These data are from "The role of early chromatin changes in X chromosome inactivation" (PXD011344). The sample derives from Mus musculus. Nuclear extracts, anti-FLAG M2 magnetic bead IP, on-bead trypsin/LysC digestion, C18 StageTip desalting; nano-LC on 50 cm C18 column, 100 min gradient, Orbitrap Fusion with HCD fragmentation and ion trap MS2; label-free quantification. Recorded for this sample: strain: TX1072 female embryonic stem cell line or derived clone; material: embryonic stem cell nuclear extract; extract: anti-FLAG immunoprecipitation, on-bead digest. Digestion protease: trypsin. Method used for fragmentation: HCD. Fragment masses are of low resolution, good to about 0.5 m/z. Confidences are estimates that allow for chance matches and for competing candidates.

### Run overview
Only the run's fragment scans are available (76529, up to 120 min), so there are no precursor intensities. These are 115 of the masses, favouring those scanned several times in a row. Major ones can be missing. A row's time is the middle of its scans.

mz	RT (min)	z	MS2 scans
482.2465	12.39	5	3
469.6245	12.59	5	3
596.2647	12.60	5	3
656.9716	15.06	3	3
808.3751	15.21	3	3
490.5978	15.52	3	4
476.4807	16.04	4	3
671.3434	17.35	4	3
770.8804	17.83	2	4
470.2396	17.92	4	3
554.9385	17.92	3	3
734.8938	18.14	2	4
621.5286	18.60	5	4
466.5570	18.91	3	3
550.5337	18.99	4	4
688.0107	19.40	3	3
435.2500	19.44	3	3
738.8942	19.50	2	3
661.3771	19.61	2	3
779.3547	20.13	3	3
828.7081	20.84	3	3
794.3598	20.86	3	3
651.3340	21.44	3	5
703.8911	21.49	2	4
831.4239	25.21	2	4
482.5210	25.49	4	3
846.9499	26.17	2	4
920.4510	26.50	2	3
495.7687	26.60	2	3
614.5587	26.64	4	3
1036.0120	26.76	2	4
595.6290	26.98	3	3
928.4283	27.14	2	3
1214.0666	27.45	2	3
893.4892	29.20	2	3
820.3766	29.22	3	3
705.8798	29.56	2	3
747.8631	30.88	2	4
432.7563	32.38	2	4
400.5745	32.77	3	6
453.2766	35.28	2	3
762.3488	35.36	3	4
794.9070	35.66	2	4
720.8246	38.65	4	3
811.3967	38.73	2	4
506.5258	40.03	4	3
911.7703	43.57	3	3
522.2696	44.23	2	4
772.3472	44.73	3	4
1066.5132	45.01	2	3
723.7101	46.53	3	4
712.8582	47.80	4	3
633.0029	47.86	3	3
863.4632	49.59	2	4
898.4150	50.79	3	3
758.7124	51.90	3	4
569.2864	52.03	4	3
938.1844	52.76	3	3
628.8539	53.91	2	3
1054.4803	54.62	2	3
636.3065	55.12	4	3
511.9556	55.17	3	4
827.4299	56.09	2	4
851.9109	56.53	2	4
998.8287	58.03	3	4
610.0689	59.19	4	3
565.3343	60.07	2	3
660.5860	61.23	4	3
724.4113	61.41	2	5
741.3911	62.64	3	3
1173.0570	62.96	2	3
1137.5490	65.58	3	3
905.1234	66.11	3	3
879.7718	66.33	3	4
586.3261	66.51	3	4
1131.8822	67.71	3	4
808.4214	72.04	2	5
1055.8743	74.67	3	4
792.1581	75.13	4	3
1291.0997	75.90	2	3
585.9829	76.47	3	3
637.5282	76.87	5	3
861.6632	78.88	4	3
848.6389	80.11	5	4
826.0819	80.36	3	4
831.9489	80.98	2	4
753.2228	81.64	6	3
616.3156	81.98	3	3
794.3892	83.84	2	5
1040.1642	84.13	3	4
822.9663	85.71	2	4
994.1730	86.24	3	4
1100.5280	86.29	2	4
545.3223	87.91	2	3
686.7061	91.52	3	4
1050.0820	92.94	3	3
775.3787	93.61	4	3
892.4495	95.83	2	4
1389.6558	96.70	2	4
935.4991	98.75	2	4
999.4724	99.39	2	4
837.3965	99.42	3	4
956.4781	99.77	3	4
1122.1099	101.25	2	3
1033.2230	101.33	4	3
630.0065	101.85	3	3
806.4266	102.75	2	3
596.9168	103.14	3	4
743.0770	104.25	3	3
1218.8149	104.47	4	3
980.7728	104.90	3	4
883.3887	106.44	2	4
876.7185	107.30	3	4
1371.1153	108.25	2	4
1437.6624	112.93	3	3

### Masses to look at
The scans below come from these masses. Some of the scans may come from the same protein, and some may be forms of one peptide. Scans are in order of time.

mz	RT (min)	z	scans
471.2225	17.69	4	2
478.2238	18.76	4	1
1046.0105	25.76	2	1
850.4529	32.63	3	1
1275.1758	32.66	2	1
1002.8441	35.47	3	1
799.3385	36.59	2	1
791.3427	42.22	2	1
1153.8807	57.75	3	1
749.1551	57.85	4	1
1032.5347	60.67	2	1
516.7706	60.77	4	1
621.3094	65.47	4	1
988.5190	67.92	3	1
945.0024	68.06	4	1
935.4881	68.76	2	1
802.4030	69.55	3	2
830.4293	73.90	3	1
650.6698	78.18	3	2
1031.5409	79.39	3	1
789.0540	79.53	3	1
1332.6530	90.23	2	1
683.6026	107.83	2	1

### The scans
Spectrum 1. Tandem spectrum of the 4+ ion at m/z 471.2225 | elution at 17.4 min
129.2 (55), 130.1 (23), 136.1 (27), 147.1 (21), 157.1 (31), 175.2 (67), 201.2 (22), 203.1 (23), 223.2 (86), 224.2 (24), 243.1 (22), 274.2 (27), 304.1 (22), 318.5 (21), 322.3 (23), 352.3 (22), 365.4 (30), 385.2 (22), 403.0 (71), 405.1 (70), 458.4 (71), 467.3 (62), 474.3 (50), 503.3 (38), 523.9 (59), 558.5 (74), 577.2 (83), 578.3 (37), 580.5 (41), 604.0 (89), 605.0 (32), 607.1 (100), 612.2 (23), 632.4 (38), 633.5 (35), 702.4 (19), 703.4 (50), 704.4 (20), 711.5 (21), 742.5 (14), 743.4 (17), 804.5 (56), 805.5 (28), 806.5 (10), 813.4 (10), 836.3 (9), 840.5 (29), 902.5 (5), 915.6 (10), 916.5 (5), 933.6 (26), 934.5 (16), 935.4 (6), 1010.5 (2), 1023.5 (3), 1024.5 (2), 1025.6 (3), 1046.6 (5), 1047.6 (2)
Fragment matches: 175.2 y1+ +R | 503.3 y4+ +EAK | 632.4 y5+ +E | 703.4 y6+ +A | 352.3 y6++ | 804.5 y7+ +T | 933.6 y8+ +E | 467.3 y8++ | 1046.6 y9+ +L | 523.9 y9++ | 604.0 y11++ +GC | 405.1 b3+ +KM(ox)E | 203.1 b3++ | 577.2 b5+ +DG | 836.3 b8+ +VGC | 157.1 y1-H2O+ | 403.0 y11+++ or y7++ | 578.3 b5+ M+1 | 704.4 y6+ M+1 | 805.5 y7+ M+1 | 934.5 y8+ M+1 | 1047.6 y9+ M+1
Match: KM(ox)EDGVGCLETAEEAKR
P(correct): 99%
From: Myosin-9 (Myh9, Q8VDD5)

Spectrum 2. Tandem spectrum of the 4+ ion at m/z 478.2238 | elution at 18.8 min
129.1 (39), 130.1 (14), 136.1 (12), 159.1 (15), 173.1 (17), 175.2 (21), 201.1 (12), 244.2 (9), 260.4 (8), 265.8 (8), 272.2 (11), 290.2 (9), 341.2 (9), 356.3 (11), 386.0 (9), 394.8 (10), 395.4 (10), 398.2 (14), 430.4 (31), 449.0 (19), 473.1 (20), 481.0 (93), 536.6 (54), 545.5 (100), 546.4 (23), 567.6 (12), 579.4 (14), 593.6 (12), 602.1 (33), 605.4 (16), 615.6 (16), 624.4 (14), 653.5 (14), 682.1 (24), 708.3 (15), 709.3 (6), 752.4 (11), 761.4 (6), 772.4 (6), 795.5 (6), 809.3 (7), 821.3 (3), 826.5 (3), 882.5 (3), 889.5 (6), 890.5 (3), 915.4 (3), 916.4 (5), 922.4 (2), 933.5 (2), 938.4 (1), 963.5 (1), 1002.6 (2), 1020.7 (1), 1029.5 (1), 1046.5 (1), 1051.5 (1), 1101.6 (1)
Fragment matches: 175.2 y1+ +R | 265.8 y4++ +AKR | 394.8 y6++ +EE | 430.4 y7++ +A | 481.0 y8++ +T | 545.5 y9++ +E | 602.1 y10++ +L | 653.5 y11++ +C | 682.1 y12++ +G | 449.0 b4+ | 605.4 b6+ +VG | 708.3 b7+ +C | 821.3 b8+ +L | 1051.5 b10+ +ET | 579.4 b16+++ | 536.6 y9-H2O++ | 709.3 b7+ M+1
Match: M(ox)EDGVGCLETAEEAKRR
P(correct): 99%
From: Myosin-9 (Myh9, Q8VDD5)

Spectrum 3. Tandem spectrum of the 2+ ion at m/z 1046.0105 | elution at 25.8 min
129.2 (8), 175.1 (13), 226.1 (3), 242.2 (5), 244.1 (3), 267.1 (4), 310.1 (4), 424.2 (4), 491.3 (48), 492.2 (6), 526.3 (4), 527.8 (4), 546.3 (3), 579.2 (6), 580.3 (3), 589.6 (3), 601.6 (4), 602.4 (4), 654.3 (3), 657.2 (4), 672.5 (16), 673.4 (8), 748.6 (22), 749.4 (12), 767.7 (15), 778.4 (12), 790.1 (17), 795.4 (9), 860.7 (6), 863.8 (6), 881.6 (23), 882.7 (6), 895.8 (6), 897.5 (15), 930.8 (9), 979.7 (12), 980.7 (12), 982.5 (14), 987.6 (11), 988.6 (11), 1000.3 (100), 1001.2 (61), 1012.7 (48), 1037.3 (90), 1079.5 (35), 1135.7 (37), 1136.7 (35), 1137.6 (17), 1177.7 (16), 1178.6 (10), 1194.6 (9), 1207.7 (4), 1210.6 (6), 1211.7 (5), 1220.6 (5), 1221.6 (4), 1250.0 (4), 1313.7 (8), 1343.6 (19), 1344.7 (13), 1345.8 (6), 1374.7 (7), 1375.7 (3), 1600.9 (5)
Fragment matches: 175.1 y1+ +R | 491.3 y4+ +AMN | 778.4 y7+ +TAD | 1079.5 y10+ +ATE | 1194.6 y11+ +D | 242.2 b2+ +KL | 526.3 b4+ +QR | 897.5 b7+ +ELE | 1012.7 b8+ +D | 1313.7 b11+ +ATE | 1600.9 b14+ +TAD | 1037.3 parent-H2O++ | 492.2 y4+ M+1
Match: KLQRELEDATETADAMNR
P(correct): 90%
From: Myosin-9 (Myh9, Q8VDD5)

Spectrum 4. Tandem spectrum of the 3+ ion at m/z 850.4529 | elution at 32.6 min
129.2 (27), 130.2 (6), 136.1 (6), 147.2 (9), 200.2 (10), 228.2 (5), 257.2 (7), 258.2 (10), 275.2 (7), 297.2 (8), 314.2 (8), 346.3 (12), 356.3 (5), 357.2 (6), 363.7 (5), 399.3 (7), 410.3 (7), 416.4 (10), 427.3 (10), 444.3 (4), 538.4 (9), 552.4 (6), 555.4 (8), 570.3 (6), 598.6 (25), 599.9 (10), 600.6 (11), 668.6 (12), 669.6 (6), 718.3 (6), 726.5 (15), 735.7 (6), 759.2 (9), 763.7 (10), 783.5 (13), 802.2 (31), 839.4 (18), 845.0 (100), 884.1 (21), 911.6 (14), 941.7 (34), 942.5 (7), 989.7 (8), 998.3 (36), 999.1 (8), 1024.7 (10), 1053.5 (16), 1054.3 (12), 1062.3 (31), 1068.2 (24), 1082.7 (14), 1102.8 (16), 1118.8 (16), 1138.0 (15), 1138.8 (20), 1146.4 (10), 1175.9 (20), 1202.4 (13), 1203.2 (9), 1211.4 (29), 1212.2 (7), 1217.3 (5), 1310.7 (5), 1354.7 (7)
Fragment matches: 147.2 y1+ +K | 275.2 y2+ +Q | 346.3 y3+ +A | 570.3 y5+ +SH | 726.5 y6+ +R | 363.7 y6++ | 1082.7 y9+ +NLE | 598.6 y10++ +L | 1310.7 y11+ +D | 763.7 y13++ +NT | 884.1 y15++ +QI | 941.7 y16++ +D | 998.3 y17++ +I | 1062.3 y18++ +Q | 1118.8 y19++ +L | 1175.9 y20++ +N | 1211.4 y21++ +A | 200.2 b2+ +KA | 314.2 b3+ +N | 427.3 b4+ +L | 555.4 b5+ +Q | 668.6 b6+ +I | 783.5 b7+ +D | 911.6 b8+ +Q | 1024.7 b9+ +I | 1354.7 b12+ +NTD | 1102.8 b19++ | 1138.0 b20++ +A | 759.2 b20+++ | 129.2 y1-H2O+ | 257.2 y2-H2O+ | 258.2 y2-NH3+ | 552.4 y5-H2O+ | 297.2 b3-NH3+ | 410.3 b4-NH3+ | 538.4 b5-NH3+ | 399.3 a4+ | 1202.4 b21++ or y21-H2O++ | 669.6 b6+ M+1
Match: KANLQIDQINTDLNLERSHAQK
P(correct): 99%
From: Myosin-9 (Myh9, Q8VDD5)

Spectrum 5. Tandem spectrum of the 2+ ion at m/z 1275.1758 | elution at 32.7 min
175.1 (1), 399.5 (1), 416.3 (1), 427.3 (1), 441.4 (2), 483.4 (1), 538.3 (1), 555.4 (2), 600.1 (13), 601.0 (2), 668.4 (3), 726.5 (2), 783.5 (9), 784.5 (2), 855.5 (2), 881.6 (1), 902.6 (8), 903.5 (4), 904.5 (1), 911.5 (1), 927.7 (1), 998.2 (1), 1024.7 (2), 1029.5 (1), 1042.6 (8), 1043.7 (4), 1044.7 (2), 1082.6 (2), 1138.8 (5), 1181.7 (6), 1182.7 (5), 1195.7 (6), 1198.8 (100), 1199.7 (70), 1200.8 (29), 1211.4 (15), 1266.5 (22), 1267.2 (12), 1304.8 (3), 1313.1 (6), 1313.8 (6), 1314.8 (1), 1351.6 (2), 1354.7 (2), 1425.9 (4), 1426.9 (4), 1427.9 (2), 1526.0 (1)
The same neutral mass as scan 4, at another charge and at about the same time. The peaks in common include scan 4's b5+, b6+, b7+, b8+, b9+, b12+, y6+ and y21++.
Fragment matches: 483.4 y4+ | 726.5 y6+ +RS | 855.5 y7+ +E | 1195.7 y10+ +LNL | 1211.4 y21++ | 427.3 b4+ | 555.4 b5+ +Q | 668.4 b6+ +I | 783.5 b7+ +D | 911.5 b8+ +Q | 1024.7 b9+ +I | 1138.8 b10+ +N | 1354.7 b12+ +TD | 538.3 b5-NH3+ | 1266.5 parent-H2O++ | 784.5 b7+ M+1
Match: KANLQIDQINTDLNLERSHAQK
P(correct): 99%
From: Myosin-9 (Myh9, Q8VDD5)

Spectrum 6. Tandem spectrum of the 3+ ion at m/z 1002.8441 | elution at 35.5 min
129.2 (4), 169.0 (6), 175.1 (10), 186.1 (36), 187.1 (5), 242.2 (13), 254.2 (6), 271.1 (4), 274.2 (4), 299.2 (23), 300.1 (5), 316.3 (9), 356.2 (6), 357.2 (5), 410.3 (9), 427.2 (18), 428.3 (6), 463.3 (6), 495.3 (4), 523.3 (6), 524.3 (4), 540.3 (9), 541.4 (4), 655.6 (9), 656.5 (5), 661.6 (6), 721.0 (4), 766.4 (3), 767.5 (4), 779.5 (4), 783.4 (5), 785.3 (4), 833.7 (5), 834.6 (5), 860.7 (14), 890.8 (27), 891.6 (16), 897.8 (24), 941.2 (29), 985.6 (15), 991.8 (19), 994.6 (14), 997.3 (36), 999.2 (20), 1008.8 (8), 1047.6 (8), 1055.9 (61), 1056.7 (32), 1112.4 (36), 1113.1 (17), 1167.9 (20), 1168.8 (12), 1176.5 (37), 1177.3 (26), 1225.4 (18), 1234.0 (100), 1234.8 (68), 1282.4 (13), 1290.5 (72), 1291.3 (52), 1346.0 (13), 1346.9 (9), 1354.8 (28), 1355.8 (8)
Fragment matches: 175.1 y1+ +R | 721.0 y12++ | 834.6 y14++ +NL | 890.8 y15++ +L | 999.2 y17++ +TD | 1055.9 y18++ +N | 1112.4 y19++ +I | 1176.5 y20++ +Q | 1234.0 y21++ +D | 1290.5 y22++ +I | 1354.8 y23++ +Q | 941.2 y24+++ +L | 186.1 b2+ +AN | 299.2 b3+ +L | 427.2 b4+ +Q | 540.3 b5+ +I | 783.4 b7+ +DQ | 1167.9 y20-H2O++ | 1225.4 y21-H2O++ | 1346.0 y23-H2O++ | 169.0 b2-NH3+ | 410.3 b4-NH3+ | 523.3 b5-NH3+ | 766.4 b7-NH3+ | 271.1 a3+ | 860.7 y7+ or y22+++ | 997.3 parent-H2O+++ | 428.3 b4+ M+1 | 541.4 b5+ M+1
Match: ANLQIDQINTDLNLERSHAQKN(deam)ENAR
P(correct): 40%
Runners-up: ANLQIDQINTDLNLERSHAQ(deam)KNENAR, probability 30%; ANLQIDQINTDLNLERSHAQKNEN(deam)AR, probability 15%
The fragments leave the site open.
From: Myosin-9 (Myh9, Q8VDD5)

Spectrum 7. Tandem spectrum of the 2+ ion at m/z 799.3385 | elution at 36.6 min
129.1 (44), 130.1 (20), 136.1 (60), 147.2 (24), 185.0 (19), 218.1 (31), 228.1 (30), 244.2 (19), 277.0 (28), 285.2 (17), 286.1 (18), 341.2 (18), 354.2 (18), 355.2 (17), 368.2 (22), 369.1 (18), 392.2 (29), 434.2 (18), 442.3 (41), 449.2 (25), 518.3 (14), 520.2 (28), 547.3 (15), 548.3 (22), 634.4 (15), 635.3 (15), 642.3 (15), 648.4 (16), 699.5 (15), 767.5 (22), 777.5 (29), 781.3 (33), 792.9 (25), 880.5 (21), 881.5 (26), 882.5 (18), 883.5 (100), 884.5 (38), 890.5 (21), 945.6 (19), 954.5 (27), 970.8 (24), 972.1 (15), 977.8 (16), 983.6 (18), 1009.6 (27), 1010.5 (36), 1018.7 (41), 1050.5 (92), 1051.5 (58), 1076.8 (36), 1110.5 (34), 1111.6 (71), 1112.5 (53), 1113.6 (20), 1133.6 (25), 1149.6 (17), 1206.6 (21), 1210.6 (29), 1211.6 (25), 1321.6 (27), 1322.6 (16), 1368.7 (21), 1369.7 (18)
Fragment matches: 147.2 y1+ +K | 218.1 y2+ +A | 547.3 y5+ +AEE | 648.4 y6+ +T | 777.5 y7+ +E | 890.5 y8+ +L | 1050.5 y10+ +GC | 1149.6 y11+ +V | 1206.6 y12+ +G | 1321.6 y13+ +D | 277.0 b2+ +M(ox)E | 392.2 b3+ +D | 449.2 b4+ +G | 548.3 b5+ +V | 129.1 y1-H2O+ | 520.2 a5+ | 1322.6 y13+ M+1
Match: M(ox)EDGVGCLETAEEAK
P(correct): 99%
From: Myosin-9 (Myh9, Q8VDD5)

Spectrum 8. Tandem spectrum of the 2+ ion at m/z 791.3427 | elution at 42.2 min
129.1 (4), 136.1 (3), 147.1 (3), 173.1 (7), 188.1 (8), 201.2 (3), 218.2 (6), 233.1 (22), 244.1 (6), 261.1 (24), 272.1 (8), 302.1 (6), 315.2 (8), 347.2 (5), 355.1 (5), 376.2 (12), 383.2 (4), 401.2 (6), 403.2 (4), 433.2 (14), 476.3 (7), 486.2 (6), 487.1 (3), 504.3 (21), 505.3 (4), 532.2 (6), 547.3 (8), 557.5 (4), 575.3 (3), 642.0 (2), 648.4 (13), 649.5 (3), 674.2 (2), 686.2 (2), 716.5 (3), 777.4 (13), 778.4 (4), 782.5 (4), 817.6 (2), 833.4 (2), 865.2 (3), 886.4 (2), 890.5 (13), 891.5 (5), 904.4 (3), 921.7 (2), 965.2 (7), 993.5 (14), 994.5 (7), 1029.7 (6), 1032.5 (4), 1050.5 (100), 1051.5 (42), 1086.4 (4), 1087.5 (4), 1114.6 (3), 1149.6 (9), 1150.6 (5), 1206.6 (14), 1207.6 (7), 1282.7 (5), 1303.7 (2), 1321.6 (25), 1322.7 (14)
Against scan 7, the neutral mass is about 15.99 Da lighter. Recurring here: scan 7's y5+, y6+, y7+, y8+, y10+, y11+, y12+ and y13+. Moved by the same mass: that scan's b2+ to 261.1, b3+ to 376.2, b4+ to 433.2, b5+ to 532.2.
Fragment matches: 147.1 y1+ +K | 218.2 y2+ +A | 347.2 y3+ +E | 476.3 y4+ +E | 547.3 y5+ +A | 648.4 y6+ +T | 777.4 y7+ +E | 890.5 y8+ +L | 993.5 y9+ +C | 1050.5 y10+ +G | 1149.6 y11+ +V | 575.3 y11++ | 1206.6 y12+ +G | 1321.6 y13+ +D | 261.1 b2+ +ME | 376.2 b3+ +D | 433.2 b4+ +G | 532.2 b5+ +V | 129.1 y1-H2O+ | 201.2 y2-NH3+ | 1032.5 y10-H2O+ | 1303.7 y13-H2O+ | 244.1 b2-NH3+ | 674.2 b7-H2O+ | 233.1 a2+ | 504.3 a5+ | 782.5 parent-H2O++ | 649.5 y6+ M+1 | 778.4 y7+ M+1 | 891.5 y8+ M+1 | 994.5 y9+ M+1 | 1051.5 y10+ M+1 | 1150.6 y11+ M+1 | 1322.7 y13+ M+1
Match: MEDGVGCLETAEEAK
P(correct): 99%
From: Myosin-9 (Myh9, Q8VDD5)

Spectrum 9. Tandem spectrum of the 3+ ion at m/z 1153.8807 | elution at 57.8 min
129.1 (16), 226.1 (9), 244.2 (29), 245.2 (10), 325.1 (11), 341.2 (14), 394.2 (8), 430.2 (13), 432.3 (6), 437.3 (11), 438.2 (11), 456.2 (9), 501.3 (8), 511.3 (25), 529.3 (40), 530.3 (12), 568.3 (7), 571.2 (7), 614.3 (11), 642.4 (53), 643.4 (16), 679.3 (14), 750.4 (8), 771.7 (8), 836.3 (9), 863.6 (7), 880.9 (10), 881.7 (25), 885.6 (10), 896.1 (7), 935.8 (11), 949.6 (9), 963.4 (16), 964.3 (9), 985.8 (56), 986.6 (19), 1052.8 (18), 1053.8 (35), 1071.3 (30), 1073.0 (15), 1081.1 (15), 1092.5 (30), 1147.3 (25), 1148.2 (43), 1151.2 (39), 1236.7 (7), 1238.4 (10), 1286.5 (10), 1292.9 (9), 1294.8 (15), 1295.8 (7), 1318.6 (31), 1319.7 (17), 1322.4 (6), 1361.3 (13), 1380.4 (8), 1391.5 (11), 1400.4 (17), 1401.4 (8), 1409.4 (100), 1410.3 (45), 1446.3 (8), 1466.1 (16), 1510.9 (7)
Fragment matches: 679.3 y6+ | 1318.6 y13+ | 885.6 y17++ | 1073.0 y20++ +YVL | 1409.4 y26++ | 1466.1 y27++ +L | 430.2 b4+ | 529.3 b5+ +V | 642.4 b6+ +L | 1052.8 b10+ | 949.6 b17++ | 1071.3 b19++ +NE | 963.4 y9-NH3+ | 1400.4 y26-H2O++ | 511.3 b5-H2O+ | 501.3 a5+ | 614.3 a6+ | 530.3 b5+ M+1 | 643.4 b6+ M+1 | 964.3 y9-NH3+ M+1 | 1319.7 y13+ M+1
Match: ADDKVLPGQQYVYVLHANEPSPGEGDSNCVTR with an M+1 precursor
P(correct): 65%
Runners-up: ADDKVLPGQQ(deam)YVYVLHANEPSPGEGDSNCVTR, probability 10%; ADDKVLPGQ(deam)QYVYVLHANEPSPGEGDSNCVTR, probability 5%
From: Ceruloplasmin (Cp, Q61147)

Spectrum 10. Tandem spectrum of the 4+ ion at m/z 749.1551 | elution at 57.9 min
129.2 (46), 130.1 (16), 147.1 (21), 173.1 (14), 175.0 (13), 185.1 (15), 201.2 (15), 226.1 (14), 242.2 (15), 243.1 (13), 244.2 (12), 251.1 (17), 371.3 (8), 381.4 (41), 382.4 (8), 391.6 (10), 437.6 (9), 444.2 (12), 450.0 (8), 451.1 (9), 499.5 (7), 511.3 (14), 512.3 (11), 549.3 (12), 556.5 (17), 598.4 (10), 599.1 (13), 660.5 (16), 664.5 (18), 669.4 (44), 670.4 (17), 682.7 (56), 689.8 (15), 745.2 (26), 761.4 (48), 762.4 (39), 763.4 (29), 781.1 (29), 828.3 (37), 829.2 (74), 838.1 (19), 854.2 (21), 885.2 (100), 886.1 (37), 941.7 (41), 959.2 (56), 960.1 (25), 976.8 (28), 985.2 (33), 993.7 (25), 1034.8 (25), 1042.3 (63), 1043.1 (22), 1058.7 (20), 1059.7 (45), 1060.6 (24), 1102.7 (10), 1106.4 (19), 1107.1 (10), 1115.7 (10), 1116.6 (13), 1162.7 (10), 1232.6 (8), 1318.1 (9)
Fragment matches: 147.1 y1+ +K | 664.5 y10++ | 828.3 y13++ +AQE | 885.2 y14++ +L | 941.7 y15++ +L | 985.2 y16++ +S | 1042.3 y17++ +N | 1106.4 y18++ +Q | 1162.7 y19++ +L | 251.1 b2+ +IH | 451.1 b4+ +AE | 226.1 b4++ | 598.4 b5+ +F | 556.5 b10++ | 129.2 y1-H2O+ | 371.3 y3-H2O+ | 660.5 b12-H2O++ | 669.4 b12++ or b6+
Match: IHAEFALQNSLLAQEEQRQLQRLEK with an M+1 precursor
P(correct): 98%
From: E3 ubiquitin-protein ligase TRIM21 (Trim21, Q62191)

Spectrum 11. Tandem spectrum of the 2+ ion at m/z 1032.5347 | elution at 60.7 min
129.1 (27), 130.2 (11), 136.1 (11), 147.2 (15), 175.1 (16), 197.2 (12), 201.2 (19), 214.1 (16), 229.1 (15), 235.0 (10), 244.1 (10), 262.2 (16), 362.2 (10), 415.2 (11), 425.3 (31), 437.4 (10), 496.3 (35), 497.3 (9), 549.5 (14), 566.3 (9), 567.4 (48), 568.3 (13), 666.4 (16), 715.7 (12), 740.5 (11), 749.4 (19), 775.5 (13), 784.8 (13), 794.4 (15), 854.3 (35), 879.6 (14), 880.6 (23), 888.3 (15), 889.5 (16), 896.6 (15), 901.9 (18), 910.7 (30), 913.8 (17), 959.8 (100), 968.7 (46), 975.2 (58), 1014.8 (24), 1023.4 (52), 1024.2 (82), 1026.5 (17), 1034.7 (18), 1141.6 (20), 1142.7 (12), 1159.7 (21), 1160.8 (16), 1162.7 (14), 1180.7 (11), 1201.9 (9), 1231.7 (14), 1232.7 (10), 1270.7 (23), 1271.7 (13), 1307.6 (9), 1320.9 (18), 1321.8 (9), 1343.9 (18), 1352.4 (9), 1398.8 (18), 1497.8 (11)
Fragment matches: 147.2 y1+ +K | 262.2 y2+ +D | 425.3 y3+ +Y | 496.3 y4+ +A | 567.4 y5+ +A | 666.4 y6+ +V | 794.4 y7+ +K | 1321.8 y11+ | 854.3 y15++ | 975.2 y17++ +LE | 229.1 b2+ +DL | 415.2 b4+ +EG | 1141.6 b10+ | 1270.7 b11+ +E | 1398.8 b12+ +K | 1497.8 b13+ +V | 749.4 b13++ | 959.8 b17++ | 129.1 y1-H2O+ | 201.2 a2+ | 1023.4 parent-H2O++ | 136.1 immonium Y | 497.3 y4+ M+1 | 568.3 y5+ M+1 | 1142.7 b10+ M+1 | 1271.7 b11+ M+1
Match: DLEGLSQRLEEKVAAYDK
P(correct): 99%
From: Myosin-9 (Myh9, Q8VDD5)

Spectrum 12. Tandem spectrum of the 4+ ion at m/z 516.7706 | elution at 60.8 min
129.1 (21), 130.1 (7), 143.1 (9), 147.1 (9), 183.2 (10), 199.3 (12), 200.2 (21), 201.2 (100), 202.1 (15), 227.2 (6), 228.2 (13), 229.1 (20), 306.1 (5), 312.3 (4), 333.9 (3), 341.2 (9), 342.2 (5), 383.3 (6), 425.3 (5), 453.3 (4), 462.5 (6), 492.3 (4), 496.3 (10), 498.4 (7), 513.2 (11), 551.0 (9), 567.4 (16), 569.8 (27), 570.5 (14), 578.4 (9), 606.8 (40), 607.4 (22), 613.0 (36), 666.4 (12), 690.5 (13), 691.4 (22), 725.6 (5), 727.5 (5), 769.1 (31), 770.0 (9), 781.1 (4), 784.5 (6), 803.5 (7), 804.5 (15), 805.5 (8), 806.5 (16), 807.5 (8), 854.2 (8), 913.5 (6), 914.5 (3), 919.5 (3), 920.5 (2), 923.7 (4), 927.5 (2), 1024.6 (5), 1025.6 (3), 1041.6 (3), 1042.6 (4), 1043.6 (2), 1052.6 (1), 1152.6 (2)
Same neutral mass as scan 11, at another charge and at about the same time. Recurring here: scan 11's b2+, y1+, y3+, y4+, y5+, y6+ and y15++.
Fragment matches: 147.1 y1+ +K | 425.3 y3+ +YD | 496.3 y4+ +A | 567.4 y5+ +A | 666.4 y6+ +V | 333.9 y6++ | 923.7 y8+ +EK | 462.5 y8++ | 1052.6 y9+ +E | 769.1 y13++ | 513.2 y13+++ | 551.0 y14+++ +L | 854.2 y15++ +G | 569.8 y15+++ | 613.0 y16+++ +E | 229.1 b2+ +DL | 129.1 y1-H2O+ | 606.8 y16-H2O+++ | 201.2 a2+
Match: DLEGLSQRLEEKVAAYDK
P(correct): 99%
From: Myosin-9 (Myh9, Q8VDD5)

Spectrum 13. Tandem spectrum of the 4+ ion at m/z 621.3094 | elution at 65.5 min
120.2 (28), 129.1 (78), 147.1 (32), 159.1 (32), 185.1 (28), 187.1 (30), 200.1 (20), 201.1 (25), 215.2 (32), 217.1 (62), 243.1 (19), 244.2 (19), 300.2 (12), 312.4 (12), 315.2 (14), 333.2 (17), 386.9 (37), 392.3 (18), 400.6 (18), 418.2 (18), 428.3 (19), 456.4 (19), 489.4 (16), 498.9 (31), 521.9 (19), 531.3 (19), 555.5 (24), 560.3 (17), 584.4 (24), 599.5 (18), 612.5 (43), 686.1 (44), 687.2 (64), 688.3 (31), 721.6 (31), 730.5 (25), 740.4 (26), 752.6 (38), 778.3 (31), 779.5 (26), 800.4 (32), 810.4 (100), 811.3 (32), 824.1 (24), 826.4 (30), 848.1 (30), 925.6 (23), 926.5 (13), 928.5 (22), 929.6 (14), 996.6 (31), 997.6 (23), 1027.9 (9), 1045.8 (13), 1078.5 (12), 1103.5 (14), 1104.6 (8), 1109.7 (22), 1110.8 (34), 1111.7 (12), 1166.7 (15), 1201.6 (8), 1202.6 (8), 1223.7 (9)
Fragment matches: 147.1 y1+ +K | 333.2 y3+ +GE | 721.6 y6+ +IFK | 778.3 y13++ | 1027.9 y18++ | 315.2 b3+ +NSI | 428.3 b4+ +L | 612.5 b6+ +AI | 824.1 b15++ | 129.1 y1-H2O+ | 185.1 b2-NH3+ | 584.4 y10++ or a6+ | 120.2 immonium F | 159.1 immonium W
Match: NSILAIDSIWSDTDDDIFKGEK
P(correct): 85%

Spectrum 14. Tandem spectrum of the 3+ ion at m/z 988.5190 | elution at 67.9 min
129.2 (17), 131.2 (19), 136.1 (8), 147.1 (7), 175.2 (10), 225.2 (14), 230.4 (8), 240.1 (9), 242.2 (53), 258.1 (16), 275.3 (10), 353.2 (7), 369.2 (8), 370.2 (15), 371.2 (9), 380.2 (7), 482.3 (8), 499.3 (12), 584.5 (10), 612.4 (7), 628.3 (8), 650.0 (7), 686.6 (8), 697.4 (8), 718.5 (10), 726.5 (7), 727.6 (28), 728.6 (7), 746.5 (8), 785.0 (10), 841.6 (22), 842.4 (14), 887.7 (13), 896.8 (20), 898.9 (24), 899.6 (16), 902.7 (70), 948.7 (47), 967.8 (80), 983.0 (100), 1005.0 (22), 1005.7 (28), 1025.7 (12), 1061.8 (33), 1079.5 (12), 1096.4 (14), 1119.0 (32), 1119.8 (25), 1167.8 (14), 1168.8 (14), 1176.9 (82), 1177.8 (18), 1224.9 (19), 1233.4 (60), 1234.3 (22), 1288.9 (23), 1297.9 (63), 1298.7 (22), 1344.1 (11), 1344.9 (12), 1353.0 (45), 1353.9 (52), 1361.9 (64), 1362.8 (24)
Fragment matches: 147.1 y1+ +K | 275.3 y2+ +K | 718.5 y6+ | 841.6 y14++ | 898.9 y15++ +D | 948.7 y16++ +V | 1005.0 y17++ +L | 1061.8 y18++ +L | 1119.0 y19++ +D | 1176.9 y20++ +D | 1233.4 y21++ +L | 1297.9 y22++ +E | 1361.9 y23++ +Q | 242.2 b2+ +LQ | 370.2 b3+ +Q | 499.3 b4+ +E | 612.4 b5+ +L | 258.1 y2-NH3+ | 650.0 y11-H2O++ | 1288.9 y22-H2O++ | 353.2 b3-NH3+ | 482.3 b4-NH3+ | 727.6 y12++ or b6+ | 785.0 y13++ or y20+++
Match: LQQELDDLLVDLDHQRQSVSNLEKK
P(correct): 99%
From: Myosin-9 (Myh9, Q8VDD5)

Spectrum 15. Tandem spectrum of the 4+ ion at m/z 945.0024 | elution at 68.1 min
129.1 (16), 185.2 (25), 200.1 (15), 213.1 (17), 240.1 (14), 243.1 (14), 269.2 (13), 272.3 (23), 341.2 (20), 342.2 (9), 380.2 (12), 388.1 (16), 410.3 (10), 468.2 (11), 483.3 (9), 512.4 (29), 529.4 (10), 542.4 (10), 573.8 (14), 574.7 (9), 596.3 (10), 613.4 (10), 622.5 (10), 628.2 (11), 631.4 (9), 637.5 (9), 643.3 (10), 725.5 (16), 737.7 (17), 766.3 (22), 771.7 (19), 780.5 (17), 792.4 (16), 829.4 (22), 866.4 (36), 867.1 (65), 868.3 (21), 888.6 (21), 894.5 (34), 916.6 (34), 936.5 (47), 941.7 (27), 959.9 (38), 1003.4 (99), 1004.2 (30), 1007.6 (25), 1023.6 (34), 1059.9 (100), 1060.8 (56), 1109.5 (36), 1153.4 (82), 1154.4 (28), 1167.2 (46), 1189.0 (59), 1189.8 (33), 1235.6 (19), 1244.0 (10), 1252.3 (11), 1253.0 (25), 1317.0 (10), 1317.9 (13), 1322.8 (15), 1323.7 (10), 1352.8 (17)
Fragment matches: 1023.6 y9+ | 512.4 y9++ | 1322.8 y12+ +GEI | 866.4 y16++ | 959.9 y18++ +SV | 1003.4 y19++ +S | 1059.9 y20++ +L | 1109.5 y21++ +V | 1252.3 y24++ +QAS | 213.1 b2+ +VI | 341.2 b3+ +Q | 542.4 b5+ +NS | 613.4 b6+ +A | 129.1 y1-H2O+ | 483.3 y4-H2O+ | 185.2 a2+ | 596.3 b6-NH3+ or y5-H2O+ | 725.5 y6-NH3+ or b7-NH3+ | 1323.7 y12+ M+1
Match: VIQNSAECTEAQQASVLSSVPALKGEIPSPQLTRPK
P(correct): 90%
From: Multiple ankyrin repeats single KH domain binding protein 3 (Maskbp3, F6RUI8)

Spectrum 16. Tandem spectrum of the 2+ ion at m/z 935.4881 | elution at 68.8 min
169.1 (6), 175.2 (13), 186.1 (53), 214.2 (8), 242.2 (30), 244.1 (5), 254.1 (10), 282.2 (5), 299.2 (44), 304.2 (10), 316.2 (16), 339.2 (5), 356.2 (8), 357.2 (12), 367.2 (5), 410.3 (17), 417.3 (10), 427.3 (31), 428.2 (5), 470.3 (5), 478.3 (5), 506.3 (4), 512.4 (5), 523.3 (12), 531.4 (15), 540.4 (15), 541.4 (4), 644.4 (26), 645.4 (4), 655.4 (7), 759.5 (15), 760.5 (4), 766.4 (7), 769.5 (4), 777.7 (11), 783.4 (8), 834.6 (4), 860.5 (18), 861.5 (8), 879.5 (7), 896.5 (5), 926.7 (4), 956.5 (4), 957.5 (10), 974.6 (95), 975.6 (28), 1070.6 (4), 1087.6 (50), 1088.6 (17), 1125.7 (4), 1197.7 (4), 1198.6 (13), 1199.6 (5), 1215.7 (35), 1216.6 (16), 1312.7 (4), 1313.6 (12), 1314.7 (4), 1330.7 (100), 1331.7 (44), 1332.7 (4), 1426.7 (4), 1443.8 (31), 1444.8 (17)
Fragment matches: 175.2 y1+ +R | 304.2 y2+ +E | 417.3 y3+ +L | 531.4 y4+ +N | 644.4 y5+ +L | 759.5 y6+ +D | 860.5 y7+ +T | 974.6 y8+ +N | 1087.6 y9+ +I | 1215.7 y10+ +Q | 1330.7 y11+ +D | 1443.8 y12+ +I | 186.1 b2+ +AN | 299.2 b3+ +L | 427.3 b4+ +Q | 540.4 b5+ +I | 655.4 b6+ +D | 783.4 b7+ +Q | 896.5 b8+ +I | 956.5 y8-H2O+ | 957.5 y8-NH3+ | 1070.6 y9-NH3+ | 1197.7 y10-H2O+ | 1312.7 y11-H2O+ | 1313.6 y11-NH3+ | 1426.7 y12-NH3+ | 777.7 y13-H2O++ | 169.1 b2-NH3+ | 282.2 b3-NH3+ | 410.3 b4-NH3+ | 523.3 b5-NH3+ | 766.4 b7-NH3+ | 879.5 b8-NH3+ | 512.4 a5+ | 1198.6 y10-NH3+ or a11+ | 926.7 parent-H2O++ | 428.2 b4+ M+1 | 541.4 b5+ M+1 | 645.4 y5+ M+1 | 760.5 y6+ M+1 | 861.5 y7+ M+1 | 975.6 y8+ M+1 | 1088.6 y9+ M+1 | 1216.6 y10+ M+1 | 1314.7 y11-NH3+ M+1 | 1331.7 y11+ M+1 | 1444.8 y12+ M+1
Match: ANLQIDQINTDLNLER
P(correct): 99%
From: Myosin-9 (Myh9, Q8VDD5)

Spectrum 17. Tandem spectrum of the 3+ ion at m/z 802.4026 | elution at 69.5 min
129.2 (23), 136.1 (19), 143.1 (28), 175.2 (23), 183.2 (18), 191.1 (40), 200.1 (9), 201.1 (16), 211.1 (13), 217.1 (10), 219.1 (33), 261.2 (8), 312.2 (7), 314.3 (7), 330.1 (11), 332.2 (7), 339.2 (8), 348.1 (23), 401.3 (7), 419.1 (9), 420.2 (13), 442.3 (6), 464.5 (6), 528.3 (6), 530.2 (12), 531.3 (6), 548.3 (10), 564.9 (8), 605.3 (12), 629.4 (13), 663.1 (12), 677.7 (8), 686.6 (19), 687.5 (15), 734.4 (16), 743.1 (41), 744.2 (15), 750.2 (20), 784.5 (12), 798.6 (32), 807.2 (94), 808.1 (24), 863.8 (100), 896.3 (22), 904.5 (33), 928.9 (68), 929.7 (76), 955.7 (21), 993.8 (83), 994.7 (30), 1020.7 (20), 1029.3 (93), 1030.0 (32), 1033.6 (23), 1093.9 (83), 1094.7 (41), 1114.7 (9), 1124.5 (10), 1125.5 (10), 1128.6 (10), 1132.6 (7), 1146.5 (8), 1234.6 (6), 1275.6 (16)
Fragment matches: 175.2 y1+ +R | 1114.7 y10+ | 743.1 y13++ +LQE | 807.2 y14++ +Q | 863.8 y15++ +I | 993.8 y17++ +EM | 1029.3 y18++ +A | 1093.9 y19++ +E | 219.1 b2+ +SM | 348.1 b3+ +E | 419.1 b4+ +A | 548.3 b5+ +E | 1033.6 b9+ | 784.5 y7-NH3+ | 201.1 b2-H2O+ | 191.1 a2+ | 330.1 b3-H2O+ or y5++ | 530.2 y4+ or b5-H2O+ | 686.6 y12++ or y18+++ | 928.9 y16++ or b17-H2O++
Match: SMEAEMIQLQEELAAAERAKR with an M+1 precursor
P(correct): 85%
From: Myosin-9 (Myh9, Q8VDD5)

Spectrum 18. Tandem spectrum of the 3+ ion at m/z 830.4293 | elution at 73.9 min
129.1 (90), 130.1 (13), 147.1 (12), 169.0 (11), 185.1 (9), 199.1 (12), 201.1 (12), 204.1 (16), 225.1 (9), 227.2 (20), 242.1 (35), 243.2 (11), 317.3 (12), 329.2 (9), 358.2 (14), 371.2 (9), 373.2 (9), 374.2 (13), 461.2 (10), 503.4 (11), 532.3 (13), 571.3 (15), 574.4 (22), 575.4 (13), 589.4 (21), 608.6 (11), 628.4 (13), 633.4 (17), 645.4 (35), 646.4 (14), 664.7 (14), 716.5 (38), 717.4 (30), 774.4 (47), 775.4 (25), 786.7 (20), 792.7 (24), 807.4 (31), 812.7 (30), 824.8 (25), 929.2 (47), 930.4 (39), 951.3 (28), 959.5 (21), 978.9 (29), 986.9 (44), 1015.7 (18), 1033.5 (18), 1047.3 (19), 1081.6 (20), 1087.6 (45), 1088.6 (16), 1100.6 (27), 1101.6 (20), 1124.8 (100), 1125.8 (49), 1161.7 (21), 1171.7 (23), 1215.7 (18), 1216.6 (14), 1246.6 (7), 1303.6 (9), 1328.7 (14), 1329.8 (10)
Fragment matches: 147.1 y1+ +K | 374.2 y3+ +RA | 503.4 y4+ +E | 574.4 y5+ +A | 645.4 y6+ +A | 716.5 y7+ +A | 1087.6 y10+ +EEL | 1215.7 y11+ +Q | 608.6 y11++ | 1328.7 y12+ +L | 951.3 y17++ | 1015.7 y18++ +E | 1124.8 y20++ +SM | 242.1 b2+ +LK | 329.2 b3+ +S | 589.4 b5+ +ME | 1033.5 b9+ | 1161.7 b10+ +Q | 129.1 y1-H2O+ | 628.4 y6-NH3+ | 571.3 b5-H2O+ | 1246.6 a11+ | 824.8 parent-H2O+++ | 646.4 y6+ M+1 | 1088.6 y10+ M+1 | 1216.6 y11+ M+1 | 1329.8 y12+ M+1
Match: LKSMEAEMIQLQEELAAAERAK
P(correct): 99%
From: Myosin-9 (Myh9, Q8VDD5)

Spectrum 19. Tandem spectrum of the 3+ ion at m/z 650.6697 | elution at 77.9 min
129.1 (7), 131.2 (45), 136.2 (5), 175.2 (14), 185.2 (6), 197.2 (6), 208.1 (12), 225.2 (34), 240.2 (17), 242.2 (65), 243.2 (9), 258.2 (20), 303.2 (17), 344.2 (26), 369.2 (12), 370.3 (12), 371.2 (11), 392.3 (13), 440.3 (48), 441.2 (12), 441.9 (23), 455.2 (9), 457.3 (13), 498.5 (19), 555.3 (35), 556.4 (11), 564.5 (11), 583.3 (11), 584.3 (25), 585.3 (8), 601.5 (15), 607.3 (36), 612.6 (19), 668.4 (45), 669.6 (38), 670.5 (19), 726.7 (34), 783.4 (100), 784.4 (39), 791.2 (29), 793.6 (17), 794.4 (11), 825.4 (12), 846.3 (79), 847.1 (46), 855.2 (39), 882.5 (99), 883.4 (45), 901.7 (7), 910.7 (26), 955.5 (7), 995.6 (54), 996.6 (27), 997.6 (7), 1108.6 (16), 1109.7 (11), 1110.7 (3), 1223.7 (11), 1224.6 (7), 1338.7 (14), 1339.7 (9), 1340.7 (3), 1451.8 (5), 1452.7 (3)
Compared with scan 14, the neutral mass is about 1013.55 Da lighter. The peaks in common include that scan's b2+. Moved by the same mass, divided by the ion's charge: scan 14's y15++ to 392.3 (y6++ here), y16++ to 441.9 (y7++ here), y17++ to 498.5 (y8++ here), y19++ to 612.6 (y10++ here), y21++ to 726.7 (y12++ here).
Fragment matches: 175.2 y1+ +R | 303.2 y2+ +Q | 440.3 y3+ +H | 555.3 y4+ +D | 668.4 y5+ +L | 783.4 y6+ +D | 392.3 y6++ | 882.5 y7+ +V | 441.9 y7++ | 995.6 y8+ +L | 498.5 y8++ | 1108.6 y9+ +L | 1223.7 y10+ +D | 612.6 y10++ | 1338.7 y11+ +D | 1451.8 y12+ +L | 726.7 y12++ | 791.2 y13++ +E | 855.2 y14++ +Q | 242.2 b2+ +LQ | 955.5 b8+ | 225.2 b2-NH3+ | 825.4 b7-NH3+ | 584.3 b10++ or a5+ | 441.2 y3+ M+1 | 556.4 y4+ M+1 | 784.4 y6+ M+1 | 883.4 y7+ M+1 | 996.6 y8+ M+1 | 1109.7 y9+ M+1 | 1224.6 y10+ M+1 | 1339.7 y11+ M+1 | 1452.7 y12+ M+1
Match: LQQELDDLLVDLDHQR
P(correct): 99%
From: Myosin-9 (Myh9, Q8VDD5)

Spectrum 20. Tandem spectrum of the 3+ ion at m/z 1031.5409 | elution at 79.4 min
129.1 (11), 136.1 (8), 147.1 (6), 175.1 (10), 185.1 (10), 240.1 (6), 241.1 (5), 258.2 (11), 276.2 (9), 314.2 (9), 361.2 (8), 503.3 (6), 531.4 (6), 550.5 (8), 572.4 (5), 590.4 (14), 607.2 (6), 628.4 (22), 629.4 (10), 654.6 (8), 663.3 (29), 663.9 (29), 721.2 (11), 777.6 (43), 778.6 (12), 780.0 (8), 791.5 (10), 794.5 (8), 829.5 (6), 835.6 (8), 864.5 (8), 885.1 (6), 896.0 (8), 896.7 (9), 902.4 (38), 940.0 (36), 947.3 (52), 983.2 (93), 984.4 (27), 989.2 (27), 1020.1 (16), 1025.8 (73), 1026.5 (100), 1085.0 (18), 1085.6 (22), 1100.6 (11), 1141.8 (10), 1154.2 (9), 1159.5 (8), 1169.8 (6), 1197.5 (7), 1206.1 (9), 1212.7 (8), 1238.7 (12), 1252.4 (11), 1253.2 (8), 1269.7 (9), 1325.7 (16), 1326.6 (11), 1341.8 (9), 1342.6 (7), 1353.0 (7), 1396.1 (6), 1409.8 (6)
Fragment matches: 147.1 y1+ +K | 276.2 y2+ +E | 503.3 y4+ +NL | 590.4 y5+ +S | 777.6 y13++ | 780.0 y20+++ | 258.2 b2+ +TR | 314.2 b5++ +LQQ | 1212.7 b10+ | 1252.4 b21++ | 902.4 b23+++ +SN | 940.0 b24+++ +L | 983.2 b25+++ +E | 129.1 y1-H2O+ | 572.4 y5-H2O+ | 240.1 b2-H2O+ | 663.3 b11++ or y11++ | 1325.7 y11+ or b11+ | 1025.8 parent-H2O+++
Match: TRLQQELDDLLVDLDHQRQSVSNLEK
P(correct): 99%
From: Myosin-9 (Myh9, Q8VDD5)

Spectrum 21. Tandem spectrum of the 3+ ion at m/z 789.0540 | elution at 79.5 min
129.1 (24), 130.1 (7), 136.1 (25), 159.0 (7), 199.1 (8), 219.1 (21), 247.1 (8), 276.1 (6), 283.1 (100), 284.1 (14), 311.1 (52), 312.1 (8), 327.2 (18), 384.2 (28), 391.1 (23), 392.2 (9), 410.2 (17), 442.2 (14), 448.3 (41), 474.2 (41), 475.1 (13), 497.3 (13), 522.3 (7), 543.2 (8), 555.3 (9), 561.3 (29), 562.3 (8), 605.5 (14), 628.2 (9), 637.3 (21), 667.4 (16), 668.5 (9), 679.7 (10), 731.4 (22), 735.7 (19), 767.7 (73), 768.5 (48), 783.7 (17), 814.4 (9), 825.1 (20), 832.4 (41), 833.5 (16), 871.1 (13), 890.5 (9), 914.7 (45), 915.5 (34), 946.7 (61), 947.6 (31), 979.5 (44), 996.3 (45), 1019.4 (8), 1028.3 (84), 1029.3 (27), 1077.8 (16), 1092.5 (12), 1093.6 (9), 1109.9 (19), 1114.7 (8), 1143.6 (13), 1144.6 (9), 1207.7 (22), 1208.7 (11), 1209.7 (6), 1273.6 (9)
Fragment matches: 391.1 y3+ +PM(ox)K | 448.3 y4+ +G | 561.3 y5+ +I | 731.4 y7+ +GL | 832.4 y8+ +T | 979.5 y9+ +F | 1092.5 y10+ +I | 1207.7 y11+ +D | 825.1 y15++ | 946.7 y18++ +SGV | 1028.3 y19++ +Y | 311.1 b2+ +M(ox)Y | 474.2 b3+ +Y | 1273.6 b11+ | 637.3 b11++ | 129.1 y1-H2O+ | 276.1 y2-H2O+ | 814.4 y8-H2O+ | 543.2 b4-H2O+ | 283.1 a2+ | 767.7 y14++ or b13++ | 1109.9 y20++ or b20++ | 136.1 immonium Y | 475.1 b3+ M+1 | 562.3 y5+ M+1 | 833.5 y8+ M+1 | 1093.6 y10+ M+1 | 1208.7 y11+ M+1
Match: M(ox)YYSGVDPTKDIFTGLIGPM(ox)K
P(correct): 99%
From: Ceruloplasmin (Cp, Q61147)

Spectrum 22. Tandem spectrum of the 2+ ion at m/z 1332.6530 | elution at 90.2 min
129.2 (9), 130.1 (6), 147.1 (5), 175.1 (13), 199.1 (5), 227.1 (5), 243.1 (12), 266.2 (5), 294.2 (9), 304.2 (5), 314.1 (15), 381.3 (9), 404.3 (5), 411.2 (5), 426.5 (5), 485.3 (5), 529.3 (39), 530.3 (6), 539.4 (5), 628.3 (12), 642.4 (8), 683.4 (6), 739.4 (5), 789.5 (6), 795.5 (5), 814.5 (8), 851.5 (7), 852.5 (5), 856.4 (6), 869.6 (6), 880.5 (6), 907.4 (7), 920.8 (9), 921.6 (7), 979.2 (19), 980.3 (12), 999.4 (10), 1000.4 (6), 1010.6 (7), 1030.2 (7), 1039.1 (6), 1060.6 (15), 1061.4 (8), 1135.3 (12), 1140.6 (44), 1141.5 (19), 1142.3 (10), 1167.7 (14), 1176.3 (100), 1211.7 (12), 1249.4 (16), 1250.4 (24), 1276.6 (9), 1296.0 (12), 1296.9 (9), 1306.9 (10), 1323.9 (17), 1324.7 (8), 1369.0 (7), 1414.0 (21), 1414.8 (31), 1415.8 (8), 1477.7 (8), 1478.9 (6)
Fragment matches: 175.1 y1+ +R | 304.2 y2+ +E | 529.3 y4+ +PQ | 642.4 y5+ +I | 789.5 y6+ +F | 1060.6 y9+ +AAE | 1276.6 y11+ +TD | 1176.3 y21++ | 1211.7 y22++ +A | 243.1 b2+ +(ac)-AE | 314.1 b3+ +A | 411.2 b4+ +P | 999.4 b10+ | 1323.9 parent-H2O++ | 530.3 y4+ M+1 | 1000.4 b10+ M+1 | 1061.4 y9+ M+1
Match: (ac)-AEAPPVSGTFKFNTDAAEFIPQER
P(correct): 99%
From: Transcriptional repressor NF-X1 (Nfx1, B1AY10)

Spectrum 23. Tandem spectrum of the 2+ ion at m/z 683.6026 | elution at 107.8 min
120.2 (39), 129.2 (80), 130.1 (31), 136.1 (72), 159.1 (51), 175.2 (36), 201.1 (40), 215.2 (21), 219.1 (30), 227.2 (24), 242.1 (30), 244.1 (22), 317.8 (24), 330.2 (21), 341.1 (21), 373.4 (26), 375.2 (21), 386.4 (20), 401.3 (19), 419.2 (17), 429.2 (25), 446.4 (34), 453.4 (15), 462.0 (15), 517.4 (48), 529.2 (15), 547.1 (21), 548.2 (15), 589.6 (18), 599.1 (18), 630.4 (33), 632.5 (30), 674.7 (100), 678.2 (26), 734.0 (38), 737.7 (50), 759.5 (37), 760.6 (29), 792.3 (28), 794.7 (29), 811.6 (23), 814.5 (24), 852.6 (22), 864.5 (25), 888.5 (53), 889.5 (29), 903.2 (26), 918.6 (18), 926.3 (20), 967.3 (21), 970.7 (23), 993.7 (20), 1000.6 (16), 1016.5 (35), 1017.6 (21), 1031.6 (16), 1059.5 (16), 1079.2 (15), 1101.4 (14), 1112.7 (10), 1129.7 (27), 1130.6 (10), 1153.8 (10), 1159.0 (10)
Fragment matches: -
Match: none found

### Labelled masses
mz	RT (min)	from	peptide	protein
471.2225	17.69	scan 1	KM(ox)EDGVGCLETAEEAKR	Myh9
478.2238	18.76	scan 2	M(ox)EDGVGCLETAEEAKRR	Myh9
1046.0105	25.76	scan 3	KLQRELEDATETADAMNR	Myh9
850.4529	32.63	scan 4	KANLQIDQINTDLNLERSHAQK	Myh9
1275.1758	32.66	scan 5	KANLQIDQINTDLNLERSHAQK	Myh9
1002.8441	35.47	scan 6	ANLQIDQINTDLNLERSHAQKN(deam)ENAR (site uncertain)	Myh9
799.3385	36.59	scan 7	M(ox)EDGVGCLETAEEAK	Myh9
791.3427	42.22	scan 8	MEDGVGCLETAEEAK	Myh9
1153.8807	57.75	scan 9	ADDKVLPGQQYVYVLHANEPSPGEGDSNCVTR with an M+1 precursor (modification uncertain)	Cp
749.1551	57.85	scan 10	IHAEFALQNSLLAQEEQRQLQRLEK with an M+1 precursor	Trim21
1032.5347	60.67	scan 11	DLEGLSQRLEEKVAAYDK	Myh9
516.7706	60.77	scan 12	DLEGLSQRLEEKVAAYDK	Myh9
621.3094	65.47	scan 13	NSILAIDSIWSDTDDDIFKGEK	-
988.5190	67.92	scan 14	LQQELDDLLVDLDHQRQSVSNLEKK	Myh9
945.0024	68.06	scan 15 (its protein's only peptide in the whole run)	VIQNSAECTEAQQASVLSSVPALKGEIPSPQLTRPK	Maskbp3 (rests on one peptide)
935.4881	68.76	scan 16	ANLQIDQINTDLNLER	Myh9
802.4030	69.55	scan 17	SMEAEMIQLQEELAAAERAKR with an M+1 precursor	Myh9
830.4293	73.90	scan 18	LKSMEAEMIQLQEELAAAERAK	Myh9
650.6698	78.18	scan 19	LQQELDDLLVDLDHQR	Myh9
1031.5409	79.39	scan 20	TRLQQELDDLLVDLDHQRQSVSNLEK	Myh9
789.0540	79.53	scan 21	M(ox)YYSGVDPTKDIFTGLIGPM(ox)K	Cp
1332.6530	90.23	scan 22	(ac)-AEAPPVSGTFKFNTDAAEFIPQER	Nfx1
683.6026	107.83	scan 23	unknown	-

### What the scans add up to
- Scans 1, 2, 3, 4, 5, 6, 7, 8, 11, 12, 14, 16, 17, 18, 19 and 20: 13 peptides of Myosin-9 (Myh9, Q8VDD5). These scans cover residues 1372-1389, 1393-1410, 1416-1442, 1675-1697, 1754-1780 and 1895-1912 of its 1960 residues.
- Scans 9 and 21: 2 peptides of Ceruloplasmin (Cp, Q61147). These scans cover residues 145-176 and 533-553 of its 1061 residues.